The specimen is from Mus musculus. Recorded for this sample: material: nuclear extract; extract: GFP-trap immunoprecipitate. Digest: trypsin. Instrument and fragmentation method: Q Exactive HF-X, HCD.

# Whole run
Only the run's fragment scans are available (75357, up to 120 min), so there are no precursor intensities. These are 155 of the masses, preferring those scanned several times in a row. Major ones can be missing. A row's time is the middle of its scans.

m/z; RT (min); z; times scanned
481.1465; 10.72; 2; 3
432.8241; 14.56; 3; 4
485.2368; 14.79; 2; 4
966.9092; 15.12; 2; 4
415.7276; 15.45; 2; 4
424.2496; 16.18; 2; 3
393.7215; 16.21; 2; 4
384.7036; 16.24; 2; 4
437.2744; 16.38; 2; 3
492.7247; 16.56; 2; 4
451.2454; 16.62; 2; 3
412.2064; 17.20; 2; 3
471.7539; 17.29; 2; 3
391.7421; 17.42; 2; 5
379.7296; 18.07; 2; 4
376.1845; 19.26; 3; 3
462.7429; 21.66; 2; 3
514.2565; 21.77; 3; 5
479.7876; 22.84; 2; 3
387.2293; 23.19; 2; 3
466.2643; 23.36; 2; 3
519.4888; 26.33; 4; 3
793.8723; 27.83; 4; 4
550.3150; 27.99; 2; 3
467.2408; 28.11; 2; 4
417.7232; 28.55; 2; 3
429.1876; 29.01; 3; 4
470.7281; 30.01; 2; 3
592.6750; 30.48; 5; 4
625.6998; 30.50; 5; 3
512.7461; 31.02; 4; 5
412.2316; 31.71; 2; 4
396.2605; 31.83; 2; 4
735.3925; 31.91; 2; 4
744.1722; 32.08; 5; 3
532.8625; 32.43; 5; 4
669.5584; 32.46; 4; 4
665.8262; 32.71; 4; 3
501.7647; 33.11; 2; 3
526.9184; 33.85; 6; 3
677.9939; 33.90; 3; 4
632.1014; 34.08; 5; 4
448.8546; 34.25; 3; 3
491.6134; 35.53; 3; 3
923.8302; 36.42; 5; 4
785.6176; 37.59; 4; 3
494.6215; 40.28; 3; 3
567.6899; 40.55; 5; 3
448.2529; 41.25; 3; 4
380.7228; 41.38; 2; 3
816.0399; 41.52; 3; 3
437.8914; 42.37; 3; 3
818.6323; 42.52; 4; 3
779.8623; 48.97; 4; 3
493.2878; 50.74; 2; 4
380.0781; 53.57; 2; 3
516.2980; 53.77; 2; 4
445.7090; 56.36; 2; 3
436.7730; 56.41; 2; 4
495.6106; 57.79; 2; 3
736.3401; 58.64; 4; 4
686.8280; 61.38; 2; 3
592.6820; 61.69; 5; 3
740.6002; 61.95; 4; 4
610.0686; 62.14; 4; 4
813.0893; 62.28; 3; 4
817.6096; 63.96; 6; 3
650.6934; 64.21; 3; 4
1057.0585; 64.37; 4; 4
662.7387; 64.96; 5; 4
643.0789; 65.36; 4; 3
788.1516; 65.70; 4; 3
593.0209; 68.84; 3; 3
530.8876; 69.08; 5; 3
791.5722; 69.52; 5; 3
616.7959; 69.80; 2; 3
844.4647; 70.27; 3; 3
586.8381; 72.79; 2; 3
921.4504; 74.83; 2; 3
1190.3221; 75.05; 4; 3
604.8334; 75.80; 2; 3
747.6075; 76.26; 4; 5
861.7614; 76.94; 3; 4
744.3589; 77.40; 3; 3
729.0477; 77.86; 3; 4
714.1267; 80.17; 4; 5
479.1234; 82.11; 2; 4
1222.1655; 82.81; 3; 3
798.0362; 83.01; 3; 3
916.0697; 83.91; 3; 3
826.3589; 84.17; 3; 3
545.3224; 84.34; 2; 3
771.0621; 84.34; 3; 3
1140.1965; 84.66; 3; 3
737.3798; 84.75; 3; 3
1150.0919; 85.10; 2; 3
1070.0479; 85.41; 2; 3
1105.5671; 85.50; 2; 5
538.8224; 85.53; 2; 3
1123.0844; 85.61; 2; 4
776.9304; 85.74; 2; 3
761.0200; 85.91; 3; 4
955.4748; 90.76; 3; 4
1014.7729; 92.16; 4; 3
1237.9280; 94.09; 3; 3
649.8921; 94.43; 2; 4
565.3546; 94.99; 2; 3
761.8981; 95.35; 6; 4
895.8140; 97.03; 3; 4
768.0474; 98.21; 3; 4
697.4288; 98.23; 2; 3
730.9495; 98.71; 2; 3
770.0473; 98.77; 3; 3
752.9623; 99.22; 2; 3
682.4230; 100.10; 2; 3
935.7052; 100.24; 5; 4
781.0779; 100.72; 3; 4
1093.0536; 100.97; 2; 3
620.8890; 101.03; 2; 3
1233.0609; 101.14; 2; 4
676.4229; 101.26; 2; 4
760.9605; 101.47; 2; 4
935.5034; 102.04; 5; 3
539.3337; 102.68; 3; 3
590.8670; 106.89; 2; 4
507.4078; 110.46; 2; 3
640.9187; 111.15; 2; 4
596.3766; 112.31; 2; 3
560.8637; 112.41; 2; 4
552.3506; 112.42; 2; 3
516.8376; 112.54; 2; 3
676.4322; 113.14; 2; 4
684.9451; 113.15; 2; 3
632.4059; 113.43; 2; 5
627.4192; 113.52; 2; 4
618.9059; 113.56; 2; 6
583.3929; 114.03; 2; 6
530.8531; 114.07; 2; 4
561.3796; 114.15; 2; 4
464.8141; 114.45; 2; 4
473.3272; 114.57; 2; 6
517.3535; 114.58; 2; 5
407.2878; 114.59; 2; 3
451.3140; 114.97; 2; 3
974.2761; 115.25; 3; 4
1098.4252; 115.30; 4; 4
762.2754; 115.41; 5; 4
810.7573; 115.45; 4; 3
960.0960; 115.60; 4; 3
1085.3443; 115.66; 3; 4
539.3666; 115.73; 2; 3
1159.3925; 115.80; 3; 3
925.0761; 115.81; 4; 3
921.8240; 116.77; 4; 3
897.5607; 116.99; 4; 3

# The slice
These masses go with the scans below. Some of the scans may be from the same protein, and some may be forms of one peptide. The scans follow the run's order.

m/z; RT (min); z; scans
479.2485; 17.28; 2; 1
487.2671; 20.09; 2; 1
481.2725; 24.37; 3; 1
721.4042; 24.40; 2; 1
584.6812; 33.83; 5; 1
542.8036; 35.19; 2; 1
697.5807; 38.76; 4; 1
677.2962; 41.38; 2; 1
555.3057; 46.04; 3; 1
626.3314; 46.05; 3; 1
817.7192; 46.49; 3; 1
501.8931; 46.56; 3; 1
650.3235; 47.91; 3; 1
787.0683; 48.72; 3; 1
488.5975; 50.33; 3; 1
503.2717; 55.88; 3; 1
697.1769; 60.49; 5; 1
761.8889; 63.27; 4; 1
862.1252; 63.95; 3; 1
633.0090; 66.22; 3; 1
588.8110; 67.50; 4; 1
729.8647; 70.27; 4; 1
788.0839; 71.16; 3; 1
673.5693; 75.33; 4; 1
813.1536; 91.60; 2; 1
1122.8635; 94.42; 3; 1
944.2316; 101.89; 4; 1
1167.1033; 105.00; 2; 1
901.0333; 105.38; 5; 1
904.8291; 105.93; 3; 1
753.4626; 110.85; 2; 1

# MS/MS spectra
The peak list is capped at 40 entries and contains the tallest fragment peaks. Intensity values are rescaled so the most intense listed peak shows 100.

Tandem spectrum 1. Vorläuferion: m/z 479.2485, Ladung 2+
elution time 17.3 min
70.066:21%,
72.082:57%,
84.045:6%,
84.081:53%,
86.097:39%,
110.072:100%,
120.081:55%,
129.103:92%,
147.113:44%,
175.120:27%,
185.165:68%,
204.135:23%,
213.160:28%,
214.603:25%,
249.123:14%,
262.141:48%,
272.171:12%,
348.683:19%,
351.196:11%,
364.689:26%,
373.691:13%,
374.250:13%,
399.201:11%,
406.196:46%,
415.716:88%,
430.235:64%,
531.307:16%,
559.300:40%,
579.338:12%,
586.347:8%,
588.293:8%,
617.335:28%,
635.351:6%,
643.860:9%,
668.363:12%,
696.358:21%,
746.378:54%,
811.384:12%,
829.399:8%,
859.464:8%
Best match: RAPSFHDK
Reliability: fairly confident
Labelled peaks: 147.11 y_1, 262.14 y_2, 399.20 y_3, 559.30 b_5, 696.36 b_6, 348.68 b_6^2+, 811.38 b_7, 406.20 b_7^2+, 129.10 y_1-H2O, 531.31 a_5, 668.36 a_6, 70.07 imm(P), 84.08 imm(K-NH3), 110.07 imm(H), 120.08 imm(F)

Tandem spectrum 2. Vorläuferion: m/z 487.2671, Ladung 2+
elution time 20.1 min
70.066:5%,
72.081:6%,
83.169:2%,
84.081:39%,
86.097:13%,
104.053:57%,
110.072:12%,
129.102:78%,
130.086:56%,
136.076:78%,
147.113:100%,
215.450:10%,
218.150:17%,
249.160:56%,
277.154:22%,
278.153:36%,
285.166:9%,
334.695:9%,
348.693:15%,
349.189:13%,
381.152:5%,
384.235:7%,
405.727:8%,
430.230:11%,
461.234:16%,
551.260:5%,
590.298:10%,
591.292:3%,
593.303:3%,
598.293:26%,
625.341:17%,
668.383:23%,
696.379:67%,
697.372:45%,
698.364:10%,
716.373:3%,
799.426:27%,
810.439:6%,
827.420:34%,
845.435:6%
Best match: AGRVPSGAMK
Reliability: confident
Labelled peaks: 147.11 y_1, 278.15 y_2, 349.19 y_3, 590.30 y_6, 285.17 b_3, 384.24 b_4, 625.34 b_7, 696.38 b_8, 348.69 b_8^2+, 827.42 b_9, 129.10 y_1-H2O, 130.09 y_1-NH3, 668.38 a_8, 799.43 a_9, 70.07 imm(P), 72.08 imm(V), 84.08 imm(K-NH3), 104.05 imm(M)

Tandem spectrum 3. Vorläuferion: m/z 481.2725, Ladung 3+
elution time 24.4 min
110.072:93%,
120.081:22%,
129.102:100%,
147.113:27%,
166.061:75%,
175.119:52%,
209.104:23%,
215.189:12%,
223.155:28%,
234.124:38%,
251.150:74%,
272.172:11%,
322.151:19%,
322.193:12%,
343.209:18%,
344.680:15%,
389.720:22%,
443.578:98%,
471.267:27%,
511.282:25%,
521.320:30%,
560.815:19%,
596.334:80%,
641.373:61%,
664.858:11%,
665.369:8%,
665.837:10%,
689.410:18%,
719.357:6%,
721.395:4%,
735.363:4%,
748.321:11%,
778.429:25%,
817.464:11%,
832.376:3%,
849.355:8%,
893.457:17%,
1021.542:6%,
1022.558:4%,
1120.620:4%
Best match: IHAVKDHGLQAPR
Reliability: confident
Labelled peaks: 175.12 y_1, 272.17 y_2, 343.21 y_3, 471.27 y_4, 641.37 y_6, 778.43 y_7, 389.72 y_7^2+, 893.46 y_8, 511.28 y_9^2+, 1120.62 y_10, 560.82 y_10^2+, 596.33 y_11^2+, 664.86 y_12^2+, 443.58 y_12^3+, 251.15 b_2, 223.16 a_2, 209.10 internal HA, 110.07 imm(H)

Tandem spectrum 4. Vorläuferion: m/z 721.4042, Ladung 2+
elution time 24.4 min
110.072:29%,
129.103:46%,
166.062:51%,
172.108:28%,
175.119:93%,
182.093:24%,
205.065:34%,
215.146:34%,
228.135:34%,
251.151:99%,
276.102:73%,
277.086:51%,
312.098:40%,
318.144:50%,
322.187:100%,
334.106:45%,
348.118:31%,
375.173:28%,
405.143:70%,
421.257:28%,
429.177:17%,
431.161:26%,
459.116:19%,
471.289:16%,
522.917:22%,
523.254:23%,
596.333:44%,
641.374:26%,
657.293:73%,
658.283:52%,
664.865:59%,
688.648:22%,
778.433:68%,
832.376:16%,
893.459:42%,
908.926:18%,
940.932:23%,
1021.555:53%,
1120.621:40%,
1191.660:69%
Same neutral mass as scan 3, in a different charge state and at about the same time. Recurring here: scan 3's b_2, y_1, y_6, y_7, y_8, y_10, y_11^2+ and y_12^2+.
Best match: IHAVKDHGLQAPR
Reliability: confident
Labelled peaks: 175.12 y_1, 641.37 y_6, 778.43 y_7, 893.46 y_8, 1021.56 y_9, 1120.62 y_10, 1191.66 y_11, 596.33 y_11^2+, 664.87 y_12^2+, 251.15 b_2, 322.19 b_3, 421.26 b_4, 110.07 imm(H)

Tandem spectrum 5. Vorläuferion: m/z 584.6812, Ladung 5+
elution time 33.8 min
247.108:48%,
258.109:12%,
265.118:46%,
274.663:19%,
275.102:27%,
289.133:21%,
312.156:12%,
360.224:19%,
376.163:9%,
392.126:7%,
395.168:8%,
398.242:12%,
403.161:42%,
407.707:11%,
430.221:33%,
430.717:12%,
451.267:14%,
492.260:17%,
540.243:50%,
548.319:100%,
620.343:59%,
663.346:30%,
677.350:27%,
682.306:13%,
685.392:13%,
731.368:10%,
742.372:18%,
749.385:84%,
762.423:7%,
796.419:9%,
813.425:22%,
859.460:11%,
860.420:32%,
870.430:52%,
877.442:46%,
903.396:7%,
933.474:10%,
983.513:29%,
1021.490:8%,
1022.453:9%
Best match: ETHHSNTQSPEVSHPHPASPVDPYLR
Reliability: tentative
Labelled peaks: 451.27 y_3, 548.32 y_4, 274.66 y_4^2+, 663.35 y_5, 859.46 y_7, 903.40 b_16^2+, 395.17 b_7-H2O^2+, 1022.45 b_19-NH3^2+, 312.16 internal PVD
Looks chimeric with: SVLGADTQPGPK [z=2] - 398.24 y_4, 742.37 y_7, 870.43 y_9, 983.51 y_10

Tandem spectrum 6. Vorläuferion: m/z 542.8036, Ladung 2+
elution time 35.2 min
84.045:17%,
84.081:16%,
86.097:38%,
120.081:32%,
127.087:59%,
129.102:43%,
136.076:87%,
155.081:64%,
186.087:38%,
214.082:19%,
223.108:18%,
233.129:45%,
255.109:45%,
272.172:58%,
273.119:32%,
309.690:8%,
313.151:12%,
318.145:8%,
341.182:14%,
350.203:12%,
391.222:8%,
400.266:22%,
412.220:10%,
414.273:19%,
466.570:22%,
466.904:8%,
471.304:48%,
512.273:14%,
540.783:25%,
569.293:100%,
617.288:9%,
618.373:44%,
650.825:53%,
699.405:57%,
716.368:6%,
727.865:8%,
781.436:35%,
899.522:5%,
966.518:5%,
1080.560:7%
Best match: ANSLPSTPAVK
Reliability: fairly confident
Labelled peaks: 414.27 y_4, 699.41 y_7, 350.20 y_7^2+, 899.52 y_9, 186.09 b_2, 273.12 b_3, 129.10 y_1-H2O, 255.11 b_3-H2O, 412.22 internal NSLP, 84.08 imm(K-NH3), 86.10 imm(L/I)

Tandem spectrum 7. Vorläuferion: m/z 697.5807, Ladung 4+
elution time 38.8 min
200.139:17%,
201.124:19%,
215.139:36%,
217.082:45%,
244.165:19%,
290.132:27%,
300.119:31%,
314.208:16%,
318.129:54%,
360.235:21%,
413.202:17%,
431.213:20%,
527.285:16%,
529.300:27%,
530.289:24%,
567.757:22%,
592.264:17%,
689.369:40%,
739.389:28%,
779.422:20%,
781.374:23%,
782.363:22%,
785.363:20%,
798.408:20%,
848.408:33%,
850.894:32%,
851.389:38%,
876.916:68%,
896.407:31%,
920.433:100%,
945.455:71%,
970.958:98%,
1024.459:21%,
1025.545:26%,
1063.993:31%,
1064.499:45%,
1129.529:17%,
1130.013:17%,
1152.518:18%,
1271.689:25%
Best match: TDTLVMWTSGSSQNDTHKDRPPEGK
Reliability: fairly confident
Labelled peaks: 527.29 y_5, 798.41 y_7, 848.41 y_15^2+, 876.92 y_16^2+, 920.43 y_17^2+, 970.96 y_18^2+, 1063.99 y_19^2+, 1129.53 y_20^2+, 217.08 b_2, 318.13 b_3, 431.21 b_4, 530.29 b_5, 781.37 y_7-NH3, 300.12 b_3-H2O, 413.20 b_4-H2O, 290.13 a_3, 215.14 internal TL, 314.21 internal TLV, 1064.50 y_19^2+ 13C

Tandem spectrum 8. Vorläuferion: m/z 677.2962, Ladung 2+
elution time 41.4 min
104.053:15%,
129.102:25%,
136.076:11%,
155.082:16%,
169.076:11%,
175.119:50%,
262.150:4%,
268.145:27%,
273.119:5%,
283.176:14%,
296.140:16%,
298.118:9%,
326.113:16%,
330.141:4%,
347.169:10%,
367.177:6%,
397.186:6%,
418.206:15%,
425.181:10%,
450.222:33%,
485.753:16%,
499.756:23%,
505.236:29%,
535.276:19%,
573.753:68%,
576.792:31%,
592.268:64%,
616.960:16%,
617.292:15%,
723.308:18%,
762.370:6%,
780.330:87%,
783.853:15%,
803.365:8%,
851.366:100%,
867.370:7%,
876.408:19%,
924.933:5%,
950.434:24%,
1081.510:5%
Best match: unassigned

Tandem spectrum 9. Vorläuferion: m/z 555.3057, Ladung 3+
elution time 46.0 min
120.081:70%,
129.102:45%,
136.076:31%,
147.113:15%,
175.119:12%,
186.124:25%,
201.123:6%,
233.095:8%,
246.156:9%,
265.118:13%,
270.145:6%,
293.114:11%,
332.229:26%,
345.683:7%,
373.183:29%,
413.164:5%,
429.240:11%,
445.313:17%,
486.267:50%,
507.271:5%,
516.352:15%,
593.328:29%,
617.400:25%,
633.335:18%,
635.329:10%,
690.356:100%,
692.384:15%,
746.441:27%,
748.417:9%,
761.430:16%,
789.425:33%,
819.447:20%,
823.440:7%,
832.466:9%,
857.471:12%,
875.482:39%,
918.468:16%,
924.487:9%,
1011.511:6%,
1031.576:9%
Best match: RTDIFGVEETAIGKK
Reliability: confident
Labelled peaks: 147.11 y_1, 332.23 y_3, 445.31 y_4, 516.35 y_5, 617.40 y_6, 746.44 y_7, 875.48 y_8, 1031.58 y_10, 373.18 b_3, 486.27 b_4, 633.34 b_5, 690.36 b_6, 345.68 b_6^2+, 789.43 b_7, 918.47 b_8, 129.10 y_1-H2O, 857.47 y_8-H2O, 429.24 y_8-H2O^2+, 761.43 a_7, 186.12 internal GK, 120.08 imm(F)
Looks chimeric with: VSTMVPSVYK [z=2] - 593.33 y_5, 823.44 y_7, 924.49 y_8, 1011.51 y_9

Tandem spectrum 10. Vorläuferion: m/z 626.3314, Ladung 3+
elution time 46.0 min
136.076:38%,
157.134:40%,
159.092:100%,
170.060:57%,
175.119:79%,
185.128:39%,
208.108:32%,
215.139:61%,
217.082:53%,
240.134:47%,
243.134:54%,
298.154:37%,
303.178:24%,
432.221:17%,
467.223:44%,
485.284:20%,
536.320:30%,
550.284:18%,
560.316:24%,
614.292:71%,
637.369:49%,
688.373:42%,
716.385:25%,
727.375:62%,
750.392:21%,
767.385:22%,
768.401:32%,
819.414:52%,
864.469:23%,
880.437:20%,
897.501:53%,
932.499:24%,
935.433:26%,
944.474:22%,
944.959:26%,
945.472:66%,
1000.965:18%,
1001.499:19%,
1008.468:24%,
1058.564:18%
Best match: NGRQFLTQLMQKEQR
Reliability: confident
Labelled peaks: 175.12 y_1, 303.18 y_2, 432.22 y_3, 560.32 y_4, 688.37 y_5, 819.41 y_6, 932.50 y_7, 716.39 b_6

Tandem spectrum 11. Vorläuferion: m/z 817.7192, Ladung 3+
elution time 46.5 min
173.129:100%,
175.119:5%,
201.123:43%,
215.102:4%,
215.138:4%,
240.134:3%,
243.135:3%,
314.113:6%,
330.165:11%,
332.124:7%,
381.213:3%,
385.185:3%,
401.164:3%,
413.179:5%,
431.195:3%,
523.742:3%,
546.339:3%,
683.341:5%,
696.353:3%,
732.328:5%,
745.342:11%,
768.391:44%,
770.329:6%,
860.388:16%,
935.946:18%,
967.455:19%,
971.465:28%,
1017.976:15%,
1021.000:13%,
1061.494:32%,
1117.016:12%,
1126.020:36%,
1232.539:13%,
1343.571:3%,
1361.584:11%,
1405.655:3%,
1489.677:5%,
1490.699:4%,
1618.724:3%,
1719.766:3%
Best match: no reliable match

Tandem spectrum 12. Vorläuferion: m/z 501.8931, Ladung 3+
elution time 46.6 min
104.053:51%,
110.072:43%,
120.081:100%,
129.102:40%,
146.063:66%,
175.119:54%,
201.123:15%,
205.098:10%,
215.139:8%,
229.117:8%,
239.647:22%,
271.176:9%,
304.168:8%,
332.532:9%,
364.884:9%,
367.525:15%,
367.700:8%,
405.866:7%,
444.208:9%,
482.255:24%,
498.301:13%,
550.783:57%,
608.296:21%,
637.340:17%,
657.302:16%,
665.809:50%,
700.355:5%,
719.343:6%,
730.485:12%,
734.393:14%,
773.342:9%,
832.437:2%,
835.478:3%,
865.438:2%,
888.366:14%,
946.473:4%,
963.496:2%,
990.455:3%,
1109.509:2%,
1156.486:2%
Best match: (ac)-MDDHNLEEFRR
Reliability: confident
Labelled peaks: 175.12 y_1, 239.65 y_3^2+, 304.17 y_4^2+, 963.50 y_7, 482.26 y_7^2+, 550.78 y_8^2+, 367.53 y_8^3+, 608.30 y_9^2+, 405.87 y_9^3+, 665.81 y_10^2+, 444.21 y_10^3+, 719.34 y_5-NH3, 832.44 y_6-NH3, 946.47 y_7-NH3, 657.30 y_10-NH3^2+, 146.06 a_1, 104.05 imm(M), 110.07 imm(H), 120.08 imm(F)
Looks chimeric with: FGFVDAQKEDMPPEHVR [z=4] - 205.10 b_2, 637.34 y_5, 734.39 y_6, 865.44 y_7, 1109.51 y_9

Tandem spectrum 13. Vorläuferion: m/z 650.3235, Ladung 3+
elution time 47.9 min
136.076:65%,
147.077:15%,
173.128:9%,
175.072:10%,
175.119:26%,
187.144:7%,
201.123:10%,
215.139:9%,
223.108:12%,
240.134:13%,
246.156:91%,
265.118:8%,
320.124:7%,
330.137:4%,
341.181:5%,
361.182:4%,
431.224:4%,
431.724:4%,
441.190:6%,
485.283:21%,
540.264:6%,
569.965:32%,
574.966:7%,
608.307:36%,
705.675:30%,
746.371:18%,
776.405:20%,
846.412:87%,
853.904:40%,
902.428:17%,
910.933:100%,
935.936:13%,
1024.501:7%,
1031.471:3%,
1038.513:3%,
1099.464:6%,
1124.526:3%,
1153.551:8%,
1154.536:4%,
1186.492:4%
Best match: KEAENPREVLDQVCYR
Reliability: fairly confident
Labelled peaks: 175.12 y_1, 441.19 y_3, 540.26 y_4, 746.37 y_12^2+, 846.41 y_14^2+, 910.93 y_15^2+, 902.43 y_15-NH3^2+, 240.13 b_2-H2O, 136.08 imm(Y)

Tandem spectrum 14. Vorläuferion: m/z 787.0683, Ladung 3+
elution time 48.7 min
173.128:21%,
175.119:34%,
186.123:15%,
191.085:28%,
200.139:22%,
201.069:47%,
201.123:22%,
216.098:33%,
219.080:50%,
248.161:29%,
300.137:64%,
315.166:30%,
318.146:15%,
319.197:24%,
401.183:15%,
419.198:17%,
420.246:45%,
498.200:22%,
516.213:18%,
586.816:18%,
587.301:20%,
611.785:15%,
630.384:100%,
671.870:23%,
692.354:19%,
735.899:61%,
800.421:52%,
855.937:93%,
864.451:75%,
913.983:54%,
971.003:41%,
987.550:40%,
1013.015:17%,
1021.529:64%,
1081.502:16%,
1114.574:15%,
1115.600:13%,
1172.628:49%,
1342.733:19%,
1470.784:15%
Best match: MSVTNVQEGAGLGQGGKDPITATK
Reliability: confident
Labelled peaks: 248.16 y_2, 319.20 y_3, 420.25 y_4, 630.38 y_6, 987.55 y_10, 1115.60 y_11, 1172.63 y_12, 586.82 y_12^2+, 1342.73 y_14, 671.87 y_14^2+, 1470.78 y_16, 735.90 y_16^2+, 800.42 y_17^2+, 864.45 y_18^2+, 913.98 y_19^2+, 971.00 y_20^2+, 1021.53 y_21^2+, 1114.57 y_23^2+, 219.08 b_2, 318.15 b_3, 419.20 b_4, 855.94 y_18-NH3^2+, 1013.02 y_21-NH3^2+, 201.07 b_2-H2O, 300.14 b_3-H2O, 401.18 b_4-H2O, 516.21 b_5-NH3, 191.09 a_2, 173.13 internal VT-CO, 186.12 internal GK, 201.12 internal VT, 216.10 internal TN, 315.17 internal VTN

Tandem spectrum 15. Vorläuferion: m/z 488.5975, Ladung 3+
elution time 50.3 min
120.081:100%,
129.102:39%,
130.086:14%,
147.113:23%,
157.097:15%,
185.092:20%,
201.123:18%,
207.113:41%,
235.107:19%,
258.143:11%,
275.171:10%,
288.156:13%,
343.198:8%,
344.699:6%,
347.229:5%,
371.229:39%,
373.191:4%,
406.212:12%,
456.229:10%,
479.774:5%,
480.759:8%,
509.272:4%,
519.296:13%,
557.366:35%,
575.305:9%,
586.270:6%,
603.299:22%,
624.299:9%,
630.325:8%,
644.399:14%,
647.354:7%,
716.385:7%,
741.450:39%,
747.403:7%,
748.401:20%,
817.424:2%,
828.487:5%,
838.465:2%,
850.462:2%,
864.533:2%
Relative to scan 10, the neutral mass is about 413.20 Da lighter. Recurring here: that scan's b_6. Moved by the same mass: that scan's y_4 to 147.11 (y_1 here), y_5 to 275.17 (y_2 here), y_6 to 406.21 (y_3 here), y_7 to 519.30 (y_4 here).
Best match: NGRQFLTQLMQK
Reliability: confident
Labelled peaks: 147.11 y_1, 275.17 y_2, 406.21 y_3, 519.30 y_4, 647.35 y_5, 748.40 y_6, 456.23 b_4, 603.30 b_5, 716.39 b_6, 817.42 b_7, 129.10 y_1-H2O, 130.09 y_1-NH3, 258.14 y_2-NH3, 630.33 y_5-NH3, 586.27 b_5-NH3, 575.31 a_5, 343.20 internal LTQ, 373.19 internal QLM, 120.08 imm(F)
Looks chimeric with: FSPSPLSIK [z=2] - 235.11 b_2, 347.23 y_3, 557.37 y_5, 644.40 y_6, 741.45 y_7, 828.49 y_8

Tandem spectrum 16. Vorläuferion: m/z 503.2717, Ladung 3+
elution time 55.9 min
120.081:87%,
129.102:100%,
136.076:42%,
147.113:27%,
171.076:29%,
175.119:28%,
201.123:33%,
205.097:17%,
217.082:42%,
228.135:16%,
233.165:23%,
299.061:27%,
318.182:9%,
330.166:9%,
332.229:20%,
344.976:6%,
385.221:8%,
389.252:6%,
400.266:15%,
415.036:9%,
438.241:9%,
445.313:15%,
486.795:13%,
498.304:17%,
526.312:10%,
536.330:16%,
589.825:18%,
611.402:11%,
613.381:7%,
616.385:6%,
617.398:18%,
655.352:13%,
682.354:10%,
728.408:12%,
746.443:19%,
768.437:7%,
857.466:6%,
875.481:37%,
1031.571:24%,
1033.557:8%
Against scan 9, this peptide measures about 156.10 Da lighter. The peaks in common include scan 9's y_1, y_3, y_4, y_6, y_7, y_8 and y_10. Shifted by that mass: scan 9's b_3 to 217.08 (b_2 here), b_4 to 330.17 (b_3 here).
Best match: TDIFGVEETAIGKK
Reliability: confident
Labelled peaks: 147.11 y_1, 332.23 y_3, 445.31 y_4, 617.40 y_6, 746.44 y_7, 875.48 y_8, 438.24 y_8^2+, 1031.57 y_10, 589.83 y_11^2+, 217.08 b_2, 330.17 b_3, 129.10 y_1-H2O, 857.47 y_8-H2O, 318.18 internal IFG, 120.08 imm(F)
Looks chimeric with: VRELLQQISAFDNVPRK [z=4] - 385.22 b_3, 400.27 y_3, 498.30 b_4, 613.38 y_5, 728.41 y_6

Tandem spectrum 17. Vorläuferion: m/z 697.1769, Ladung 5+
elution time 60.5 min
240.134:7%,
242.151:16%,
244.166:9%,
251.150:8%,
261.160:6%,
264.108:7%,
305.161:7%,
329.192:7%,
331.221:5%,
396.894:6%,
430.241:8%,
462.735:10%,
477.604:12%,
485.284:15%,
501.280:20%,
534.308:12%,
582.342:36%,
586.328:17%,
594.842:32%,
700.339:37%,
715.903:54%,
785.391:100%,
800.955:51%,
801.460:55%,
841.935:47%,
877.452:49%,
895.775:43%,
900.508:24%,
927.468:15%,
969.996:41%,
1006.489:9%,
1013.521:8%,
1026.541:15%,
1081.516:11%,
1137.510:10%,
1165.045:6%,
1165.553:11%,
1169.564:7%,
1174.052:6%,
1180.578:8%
Best match: RPEAGARGEPASGYLGLAQGLLEGAGRPPAPRPGR
Reliability: fairly confident
Labelled peaks: 329.19 y_3, 582.34 y_5, 594.84 y_12^2+, 396.89 y_12^3+, 715.90 y_14^2+, 477.60 y_14^3+, 800.96 y_16^2+, 534.31 y_16^3+, 900.51 y_18^2+, 462.74 b_9^2+, 700.34 b_14^2+, 785.39 b_16^2+, 841.94 b_17^2+, 877.45 b_18^2+, 970.00 b_20^2+, 1026.54 b_21^2+, 586.33 y_12-NH3^2+, 242.15 internal GLA, 801.46 y_16^2+ 13C

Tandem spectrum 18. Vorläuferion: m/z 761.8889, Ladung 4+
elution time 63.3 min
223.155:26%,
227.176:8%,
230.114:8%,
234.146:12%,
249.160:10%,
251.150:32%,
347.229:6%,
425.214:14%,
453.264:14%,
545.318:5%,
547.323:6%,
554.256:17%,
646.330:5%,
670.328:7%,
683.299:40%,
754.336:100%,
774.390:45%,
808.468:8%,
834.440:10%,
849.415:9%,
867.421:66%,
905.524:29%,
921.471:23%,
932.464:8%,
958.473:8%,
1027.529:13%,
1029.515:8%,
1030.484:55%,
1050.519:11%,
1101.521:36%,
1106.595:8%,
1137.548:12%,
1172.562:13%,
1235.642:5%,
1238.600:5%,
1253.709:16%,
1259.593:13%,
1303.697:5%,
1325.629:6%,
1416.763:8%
Best match: HLPSSDSMSLKVDVEALENSPGATYIRK
Reliability: tentative
Labelled peaks: 808.47 y_7, 905.52 y_8, 453.26 y_8^2+, 1106.60 y_10, 1235.64 y_11, 251.15 b_2, 223.16 a_2
Looks chimeric with: NDFRLQPSSTSESMDQLLSK [z=3] - 234.15 y_2, 347.23 y_3, 646.33 b_5, 774.39 b_6, 834.44 y_7, 921.47 y_8, 958.47 b_8, 1050.52 y_9, 1137.55 y_10, 1238.60 y_11, 1325.63 y_12

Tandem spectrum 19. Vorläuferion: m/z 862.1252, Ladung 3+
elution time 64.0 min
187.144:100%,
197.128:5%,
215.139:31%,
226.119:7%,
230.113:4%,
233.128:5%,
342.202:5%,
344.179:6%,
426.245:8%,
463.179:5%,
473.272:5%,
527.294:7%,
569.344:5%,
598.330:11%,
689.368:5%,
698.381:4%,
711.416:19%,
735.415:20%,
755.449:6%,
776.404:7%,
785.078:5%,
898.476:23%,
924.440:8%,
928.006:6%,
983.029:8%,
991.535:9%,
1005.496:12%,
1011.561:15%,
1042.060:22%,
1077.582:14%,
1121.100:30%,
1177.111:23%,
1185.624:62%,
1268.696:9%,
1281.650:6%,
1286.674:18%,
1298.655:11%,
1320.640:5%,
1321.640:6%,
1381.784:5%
Best match: TIESATQQTDKLKELYGQVLYR
Reliability: confident
Labelled peaks: 735.42 y_6, 898.48 y_7, 1011.56 y_8, 1268.70 y_10, 1381.78 y_11, 755.45 y_12^2+, 991.54 y_16^2+, 1042.06 y_17^2+, 1077.58 y_18^2+, 1121.10 y_19^2+, 1185.62 y_20^2+, 215.14 b_2, 344.18 b_3, 983.03 y_16-NH3^2+, 1177.11 y_20-NH3^2+, 197.13 b_2-H2O, 1298.66 b_12-H2O, 187.14 a_2, 230.11 internal TQ

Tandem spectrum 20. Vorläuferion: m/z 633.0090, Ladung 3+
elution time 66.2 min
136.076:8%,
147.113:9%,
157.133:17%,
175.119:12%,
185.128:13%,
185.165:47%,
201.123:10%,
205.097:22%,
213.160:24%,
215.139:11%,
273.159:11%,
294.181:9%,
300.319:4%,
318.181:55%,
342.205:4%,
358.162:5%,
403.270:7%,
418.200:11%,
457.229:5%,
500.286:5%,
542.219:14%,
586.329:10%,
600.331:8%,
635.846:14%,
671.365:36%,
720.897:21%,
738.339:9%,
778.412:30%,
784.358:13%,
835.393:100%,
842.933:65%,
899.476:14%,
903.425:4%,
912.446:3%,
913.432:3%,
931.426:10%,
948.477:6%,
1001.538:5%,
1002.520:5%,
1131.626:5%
Best match: VLEDVAAAEQGLRELQR
Reliability: confident
Labelled peaks: 175.12 y_1, 500.29 y_8^2+, 600.33 y_10^2+, 635.85 y_11^2+, 671.37 y_12^2+, 720.90 y_13^2+, 778.41 y_14^2+, 842.93 y_15^2+, 899.48 y_16^2+, 213.16 b_2, 342.21 b_3, 457.23 b_4, 185.17 a_2, 358.16 internal LED
Looks chimeric with: FGLLPGASNDFK [z=2] - 147.11 y_1, 205.10 b_2, 294.18 y_2, 318.18 b_3, 738.34 y_7, 835.39 y_8, 948.48 y_9

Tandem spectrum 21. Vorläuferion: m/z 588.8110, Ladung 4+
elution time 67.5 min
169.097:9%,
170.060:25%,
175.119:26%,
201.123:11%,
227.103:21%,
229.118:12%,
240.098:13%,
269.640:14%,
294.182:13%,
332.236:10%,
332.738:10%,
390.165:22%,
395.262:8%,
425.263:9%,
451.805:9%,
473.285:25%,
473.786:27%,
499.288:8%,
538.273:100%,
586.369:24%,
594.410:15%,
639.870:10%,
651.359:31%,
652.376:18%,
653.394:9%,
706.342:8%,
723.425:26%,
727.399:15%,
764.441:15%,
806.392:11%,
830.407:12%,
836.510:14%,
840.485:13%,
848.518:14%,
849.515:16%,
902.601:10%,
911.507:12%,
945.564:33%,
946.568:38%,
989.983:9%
Best match: LDLKAEGLEQQTDFLLPHER
Reliability: fairly confident
Labelled peaks: 175.12 y_1, 538.27 y_4, 269.64 y_4^2+, 651.36 y_5, 764.44 y_6, 911.51 y_7, 229.12 b_2, 727.40 b_7, 840.49 b_8, 201.12 a_2

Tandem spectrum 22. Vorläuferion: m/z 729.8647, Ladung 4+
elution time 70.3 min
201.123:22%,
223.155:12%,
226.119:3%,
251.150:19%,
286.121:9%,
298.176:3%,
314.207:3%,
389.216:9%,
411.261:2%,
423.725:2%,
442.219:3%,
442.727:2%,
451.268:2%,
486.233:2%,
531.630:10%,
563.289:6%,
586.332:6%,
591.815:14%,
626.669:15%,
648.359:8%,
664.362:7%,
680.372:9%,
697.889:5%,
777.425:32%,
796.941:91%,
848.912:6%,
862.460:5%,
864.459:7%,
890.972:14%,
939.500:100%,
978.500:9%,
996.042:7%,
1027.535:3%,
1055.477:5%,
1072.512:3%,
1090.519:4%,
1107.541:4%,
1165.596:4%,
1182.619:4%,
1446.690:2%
Best match: HLPSSDSMSLKVDVEALENSPGATYIR
Reliability: fairly confident
Labelled peaks: 451.27 y_3, 680.37 y_6, 777.43 y_7, 389.22 y_7^2+, 864.46 y_8, 978.50 y_9, 1107.54 y_10, 251.15 b_2, 1055.48 b_10, 848.91 b_16^2+, 423.73 y_8-H2O^2+, 1090.52 y_10-NH3, 223.16 a_2, 226.12 internal PGA, 298.18 internal LPS

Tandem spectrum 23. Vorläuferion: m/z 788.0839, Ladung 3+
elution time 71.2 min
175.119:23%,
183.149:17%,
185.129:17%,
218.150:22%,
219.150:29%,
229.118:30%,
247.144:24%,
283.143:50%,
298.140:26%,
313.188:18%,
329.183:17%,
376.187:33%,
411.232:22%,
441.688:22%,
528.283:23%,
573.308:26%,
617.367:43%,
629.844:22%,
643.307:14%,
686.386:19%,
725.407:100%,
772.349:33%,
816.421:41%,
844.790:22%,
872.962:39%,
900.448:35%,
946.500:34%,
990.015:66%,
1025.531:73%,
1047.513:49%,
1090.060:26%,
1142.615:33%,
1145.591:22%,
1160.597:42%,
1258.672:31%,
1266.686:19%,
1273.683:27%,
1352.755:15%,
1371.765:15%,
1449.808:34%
Best match: ALQASFLNSSVLTDEEVNRLR
Reliability: fairly confident
Labelled peaks: 175.12 y_1, 816.42 y_14^2+, 872.96 y_15^2+, 946.50 y_16^2+, 990.02 y_17^2+, 1025.53 y_18^2+, 185.13 b_2, 313.19 b_3

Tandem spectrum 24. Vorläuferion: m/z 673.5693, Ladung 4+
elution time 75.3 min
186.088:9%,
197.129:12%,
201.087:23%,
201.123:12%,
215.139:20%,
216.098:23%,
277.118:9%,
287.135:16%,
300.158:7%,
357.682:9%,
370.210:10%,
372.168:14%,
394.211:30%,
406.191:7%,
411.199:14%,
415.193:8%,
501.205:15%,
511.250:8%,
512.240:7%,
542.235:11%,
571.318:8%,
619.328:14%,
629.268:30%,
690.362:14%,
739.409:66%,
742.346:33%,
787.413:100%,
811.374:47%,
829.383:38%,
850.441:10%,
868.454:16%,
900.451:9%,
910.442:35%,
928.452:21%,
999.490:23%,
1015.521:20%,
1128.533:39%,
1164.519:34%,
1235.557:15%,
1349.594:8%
Best match: AYHEQLSVAEITNACFE(-h2o)P(ox)ANQMVK
Reliability: doubtful
Other possibilities: AYHEQLSVAEITNACFE(-h2o)PANQM(ox)VK (doubtful)
Same sequence; the site is what is uncertain.
Labelled peaks (top candidate): 619.33 y_5, 690.36 y_6, 1164.52 y_10, 1235.56 y_11, 1349.59 y_12, 372.17 b_3, 501.21 b_4, 629.27 b_5, 742.35 b_6, 829.38 b_7, 415.19 b_7^2+, 928.45 b_8, 999.49 b_9, 1128.53 b_10, 811.37 b_7-H2O, 406.19 b_7-H2O^2+, 910.44 b_8-H2O, 186.09 internal NA, 197.13 internal IT-H2O, 201.09 internal AE, 201.12 internal LS, 215.14 internal IT, 216.10 internal TN, 287.14 internal TNA

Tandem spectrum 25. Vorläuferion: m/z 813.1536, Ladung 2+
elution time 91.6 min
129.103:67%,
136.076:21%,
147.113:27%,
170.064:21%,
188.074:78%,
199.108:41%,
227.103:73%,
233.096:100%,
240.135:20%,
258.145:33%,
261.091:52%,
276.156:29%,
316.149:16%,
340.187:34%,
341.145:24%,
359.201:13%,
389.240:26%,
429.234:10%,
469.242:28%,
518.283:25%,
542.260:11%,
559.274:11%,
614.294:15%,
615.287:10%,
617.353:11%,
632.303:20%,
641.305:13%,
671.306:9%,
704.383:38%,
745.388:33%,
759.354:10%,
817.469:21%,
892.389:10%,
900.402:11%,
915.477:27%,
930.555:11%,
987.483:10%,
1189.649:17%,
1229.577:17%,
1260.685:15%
Best match: not identified

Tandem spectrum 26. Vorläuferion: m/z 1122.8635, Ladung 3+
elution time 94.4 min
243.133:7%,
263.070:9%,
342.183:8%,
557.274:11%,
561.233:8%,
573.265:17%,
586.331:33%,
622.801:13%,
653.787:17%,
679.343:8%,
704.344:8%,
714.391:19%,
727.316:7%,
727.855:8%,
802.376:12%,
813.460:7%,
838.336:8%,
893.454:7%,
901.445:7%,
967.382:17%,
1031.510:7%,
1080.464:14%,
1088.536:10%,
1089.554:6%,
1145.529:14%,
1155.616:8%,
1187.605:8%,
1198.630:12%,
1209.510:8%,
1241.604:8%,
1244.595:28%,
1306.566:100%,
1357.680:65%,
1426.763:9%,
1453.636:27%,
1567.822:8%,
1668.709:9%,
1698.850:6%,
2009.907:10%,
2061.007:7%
Best match: SDLRPGSTMEAVLPIMSQFP(ox)E(-h2o)IETCVECSAK
Reliability: tentative
Labelled peaks: 1306.57 y_12, 653.79 y_12^2+, 1453.64 y_13, 727.32 y_13^2+, 1668.71 y_15, 2009.91 y_18, 1145.53 b_11, 573.27 b_11^2+, 1244.60 b_12, 622.80 b_12^2+, 1357.68 b_13, 679.34 b_13^2+, 1567.82 b_15, 1698.85 b_16, 893.45 b_17^2+, 2061.01 b_19, 243.13 internal IE, 342.18 internal PIM, 557.27 internal PIMSQ, 704.34 internal PIMSQF

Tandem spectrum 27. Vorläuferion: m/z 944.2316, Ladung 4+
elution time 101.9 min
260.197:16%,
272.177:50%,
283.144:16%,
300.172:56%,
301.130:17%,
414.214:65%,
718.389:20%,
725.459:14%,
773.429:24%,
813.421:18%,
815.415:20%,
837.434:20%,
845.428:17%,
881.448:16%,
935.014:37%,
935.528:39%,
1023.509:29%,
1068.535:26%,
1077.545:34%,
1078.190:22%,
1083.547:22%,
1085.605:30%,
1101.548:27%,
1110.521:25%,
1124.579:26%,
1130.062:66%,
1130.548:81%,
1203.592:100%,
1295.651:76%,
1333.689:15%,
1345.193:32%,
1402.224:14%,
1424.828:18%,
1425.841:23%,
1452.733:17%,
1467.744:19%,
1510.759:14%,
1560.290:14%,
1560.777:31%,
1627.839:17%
Best match: LWNIQTDTLVAIFGGVEGHRDEVLSADYDLLGEK
Reliability: fairly confident
Labelled peaks: 837.43 y_7, 1023.51 y_9, 1110.52 y_10, 1101.55 y_20^2+, 1130.06 y_21^2+, 1203.59 y_22^2+, 1295.65 y_24^2+, 1345.19 y_25^2+, 1560.29 y_29^2+, 300.17 b_2, 414.21 b_3, 1068.54 b_9-NH3, 272.18 a_2, 301.13 internal WN

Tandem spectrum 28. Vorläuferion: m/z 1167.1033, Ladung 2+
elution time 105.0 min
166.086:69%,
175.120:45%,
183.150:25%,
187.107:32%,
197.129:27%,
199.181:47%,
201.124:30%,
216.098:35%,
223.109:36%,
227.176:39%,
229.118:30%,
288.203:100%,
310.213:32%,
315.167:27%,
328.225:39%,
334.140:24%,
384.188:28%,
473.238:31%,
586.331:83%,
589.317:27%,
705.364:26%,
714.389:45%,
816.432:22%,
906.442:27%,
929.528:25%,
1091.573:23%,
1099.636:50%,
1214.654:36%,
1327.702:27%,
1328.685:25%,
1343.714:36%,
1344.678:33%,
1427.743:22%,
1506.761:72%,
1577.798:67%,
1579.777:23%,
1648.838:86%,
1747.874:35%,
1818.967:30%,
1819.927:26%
Best match: INSSLAVAAYEDGILNIWDLR
Reliability: fairly confident
Labelled peaks: 175.12 y_1, 288.20 y_2, 589.32 y_4, 816.43 y_6, 929.53 y_7, 1099.64 y_9, 1214.65 y_10, 1343.71 y_11, 1506.76 y_12, 1577.80 y_13, 1648.84 y_14, 1747.87 y_15, 1818.97 y_16, 315.17 b_3, 586.33 b_6, 384.19 b_4-H2O, 199.18 internal IL-CO, 201.12 internal SL, 227.18 internal IL, 229.12 internal DL

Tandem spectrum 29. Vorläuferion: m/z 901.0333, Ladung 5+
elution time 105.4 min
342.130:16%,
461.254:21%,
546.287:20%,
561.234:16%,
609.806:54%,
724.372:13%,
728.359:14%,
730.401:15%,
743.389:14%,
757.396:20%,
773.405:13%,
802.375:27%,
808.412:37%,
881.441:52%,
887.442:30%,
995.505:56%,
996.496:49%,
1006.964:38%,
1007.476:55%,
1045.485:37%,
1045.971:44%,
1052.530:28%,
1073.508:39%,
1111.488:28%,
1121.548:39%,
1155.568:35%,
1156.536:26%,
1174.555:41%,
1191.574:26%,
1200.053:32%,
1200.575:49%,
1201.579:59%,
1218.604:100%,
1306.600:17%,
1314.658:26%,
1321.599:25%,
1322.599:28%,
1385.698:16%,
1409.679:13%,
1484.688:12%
Best match: HKPGMVSALVTMYSHEEDIDSAIEVFTQAIQWYQSHQPK
Reliability: fairly confident
Labelled peaks: 724.37 y_6, 887.44 y_7, 1073.51 y_8, 1201.58 y_9, 1314.66 y_10, 1385.70 y_11, 881.44 y_14^2+, 995.51 y_16^2+, 808.41 b_8, 461.25 b_9^2+, 1006.96 b_18^2+, 1200.05 b_22^2+
Looks chimeric with: LMSDPDSSIIDFYPEDFAIDLNGK [z=3] - 546.29 y_5, 1121.55 y_10, 1218.60 y_11, 1321.60 b_12

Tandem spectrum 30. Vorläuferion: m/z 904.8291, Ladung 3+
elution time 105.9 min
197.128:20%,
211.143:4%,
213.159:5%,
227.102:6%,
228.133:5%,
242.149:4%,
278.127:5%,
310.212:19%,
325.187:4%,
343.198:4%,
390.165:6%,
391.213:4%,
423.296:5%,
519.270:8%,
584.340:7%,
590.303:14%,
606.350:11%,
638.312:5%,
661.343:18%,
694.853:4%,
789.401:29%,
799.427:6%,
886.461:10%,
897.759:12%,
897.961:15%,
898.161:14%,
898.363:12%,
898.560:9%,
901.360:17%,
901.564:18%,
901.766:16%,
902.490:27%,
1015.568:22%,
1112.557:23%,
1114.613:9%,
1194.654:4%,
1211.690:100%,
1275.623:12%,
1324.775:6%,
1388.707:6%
Best match: IAASLQSQSPEYLLPVLIQAAQLCR
Reliability: confident
Labelled peaks: 278.13 y_2, 391.21 y_3, 519.27 y_4, 590.30 y_5, 661.34 y_6, 789.40 y_7, 902.49 y_8, 1015.57 y_9, 1211.69 y_11, 606.35 y_11^2+, 1324.78 y_12, 343.20 b_4, 584.34 b_6, 799.43 b_8, 886.46 b_9, 1112.56 b_11, 1275.62 b_12, 1388.71 b_13, 1194.65 y_11-NH3, 325.19 b_4-H2O, 197.13 internal PV, 211.14 internal LP, 213.16 internal VL, 227.10 internal PE, 242.15 internal LQ, 310.21 internal LPV, 390.17 internal PEY, 423.30 internal LLPV

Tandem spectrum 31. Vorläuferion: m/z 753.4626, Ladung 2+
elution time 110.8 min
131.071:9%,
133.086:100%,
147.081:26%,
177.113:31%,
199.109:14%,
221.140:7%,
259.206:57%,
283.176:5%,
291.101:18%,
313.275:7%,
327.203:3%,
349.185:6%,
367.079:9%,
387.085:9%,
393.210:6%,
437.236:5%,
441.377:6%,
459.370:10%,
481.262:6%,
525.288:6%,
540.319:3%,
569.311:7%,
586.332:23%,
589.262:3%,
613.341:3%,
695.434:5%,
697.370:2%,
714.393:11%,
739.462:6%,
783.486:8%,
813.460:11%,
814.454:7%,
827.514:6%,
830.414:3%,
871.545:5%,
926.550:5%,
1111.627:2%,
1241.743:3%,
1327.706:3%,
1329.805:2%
Best match: no reliable match

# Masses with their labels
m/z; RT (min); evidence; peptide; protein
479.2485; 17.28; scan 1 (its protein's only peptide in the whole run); RAPSFHDK; Cox7b (rests on one peptide)
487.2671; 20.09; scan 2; AGRVPSGAMK; Maz
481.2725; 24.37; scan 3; IHAVKDHGLQAPR; Maz
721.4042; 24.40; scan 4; IHAVKDHGLQAPR; Maz
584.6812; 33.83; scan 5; ETHHSNTQSPEVSHPHPASPVDPYLR (uncertain); Znf318, if the peptide is right
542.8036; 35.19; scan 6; ANSLPSTPAVK; Znf318
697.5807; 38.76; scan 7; TDTLVMWTSGSSQNDTHKDRPPEGK; Znf318
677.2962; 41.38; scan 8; no label; -
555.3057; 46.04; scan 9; RTDIFGVEETAIGKK; Sf3a1
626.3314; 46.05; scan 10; NGRQFLTQLMQKEQR; Sf3a1
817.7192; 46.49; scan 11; no label; -
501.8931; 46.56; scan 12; (ac)-MDDHNLEEFRR; Fbxw8
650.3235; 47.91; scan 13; KEAENPREVLDQVCYR; Sf3a1
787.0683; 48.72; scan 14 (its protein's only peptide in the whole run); MSVTNVQEGAGLGQGGKDPITATK; Mtnap1 (rests on one peptide)
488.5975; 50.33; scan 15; NGRQFLTQLMQK; Sf3a1
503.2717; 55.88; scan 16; TDIFGVEETAIGKK; Sf3a1
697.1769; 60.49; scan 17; RPEAGARGEPASGYLGLAQGLLEGAGRPPAPRPGR; Fbxw8
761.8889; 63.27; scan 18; HLPSSDSMSLKVDVEALENSPGATYIRK (uncertain); Srp72, if the peptide is right
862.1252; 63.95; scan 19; TIESATQQTDKLKELYGQVLYR; Srp72
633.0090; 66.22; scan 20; VLEDVAAAEQGLRELQR; Dapk3
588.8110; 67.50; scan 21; LDLKAEGLEQQTDFLLPHER; Znf318
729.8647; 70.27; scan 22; HLPSSDSMSLKVDVEALENSPGATYIR; Srp72
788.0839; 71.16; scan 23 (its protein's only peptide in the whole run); ALQASFLNSSVLTDEEVNRLR; Zhx1 (rests on one peptide)
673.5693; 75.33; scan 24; AYHEQLSVAEITNACFE(-h2o)P(ox)ANQMVK (only a guess); Tuba1a (or a close relative), if the peptide is right
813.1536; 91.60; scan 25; no label; -
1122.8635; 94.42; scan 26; SDLRPGSTMEAVLPIMSQFP(ox)E(-h2o)IETCVECSAK (only a guess); Rhot2, if the peptide is right
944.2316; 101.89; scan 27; LWNIQTDTLVAIFGGVEGHRDEVLSADYDLLGEK; Eed
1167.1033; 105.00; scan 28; INSSLAVAAYEDGILNIWDLR; Fbxw8
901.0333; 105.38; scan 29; HKPGMVSALVTMYSHEEDIDSAIEVFTQAIQWYQSHQPK; Srp72
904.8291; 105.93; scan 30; IAASLQSQSPEYLLPVLIQAAQLCR; Srp72
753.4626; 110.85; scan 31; no label; -

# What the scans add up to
- Scans 2, 3 and 4: 2 peptides of Myc-associated zinc finger protein (Maz, A0A0U1RNL9). These scans cover residues 217-226 and 436-448 of its 493 residues.
- Scans 6, 7 and 21: 3 peptides of Zinc finger protein 318 (Znf318, Q99PP2). These scans cover residues 510-529, 597-607 and 1720-1744 of its 2237 residues. Scan 5 may belong here too.
- Scans 9, 10, 13, 15 and 16: 5 peptides of Splicing factor 3A subunit 1 (Sf3a1, Q8K4Z5). These scans cover residues 177-191, 231-246 and 471-485 of its 791 residues.
- Scans 12, 17 and 28: 3 peptides of F-box/WD repeat-containing protein 8 (Fbxw8, Q8BIA4). These scans cover residues 1-11, 39-73 and 267-287 of its 598 residues.
- Scans 19, 22, 29 and 30: 4 peptides of Signal recognition particle subunit SRP72 (Srp72, F8VQC1). These scans cover residues 100-121, 326-350, 404-442 and 505-531 of its 671 residues. Scan 18 may belong here too.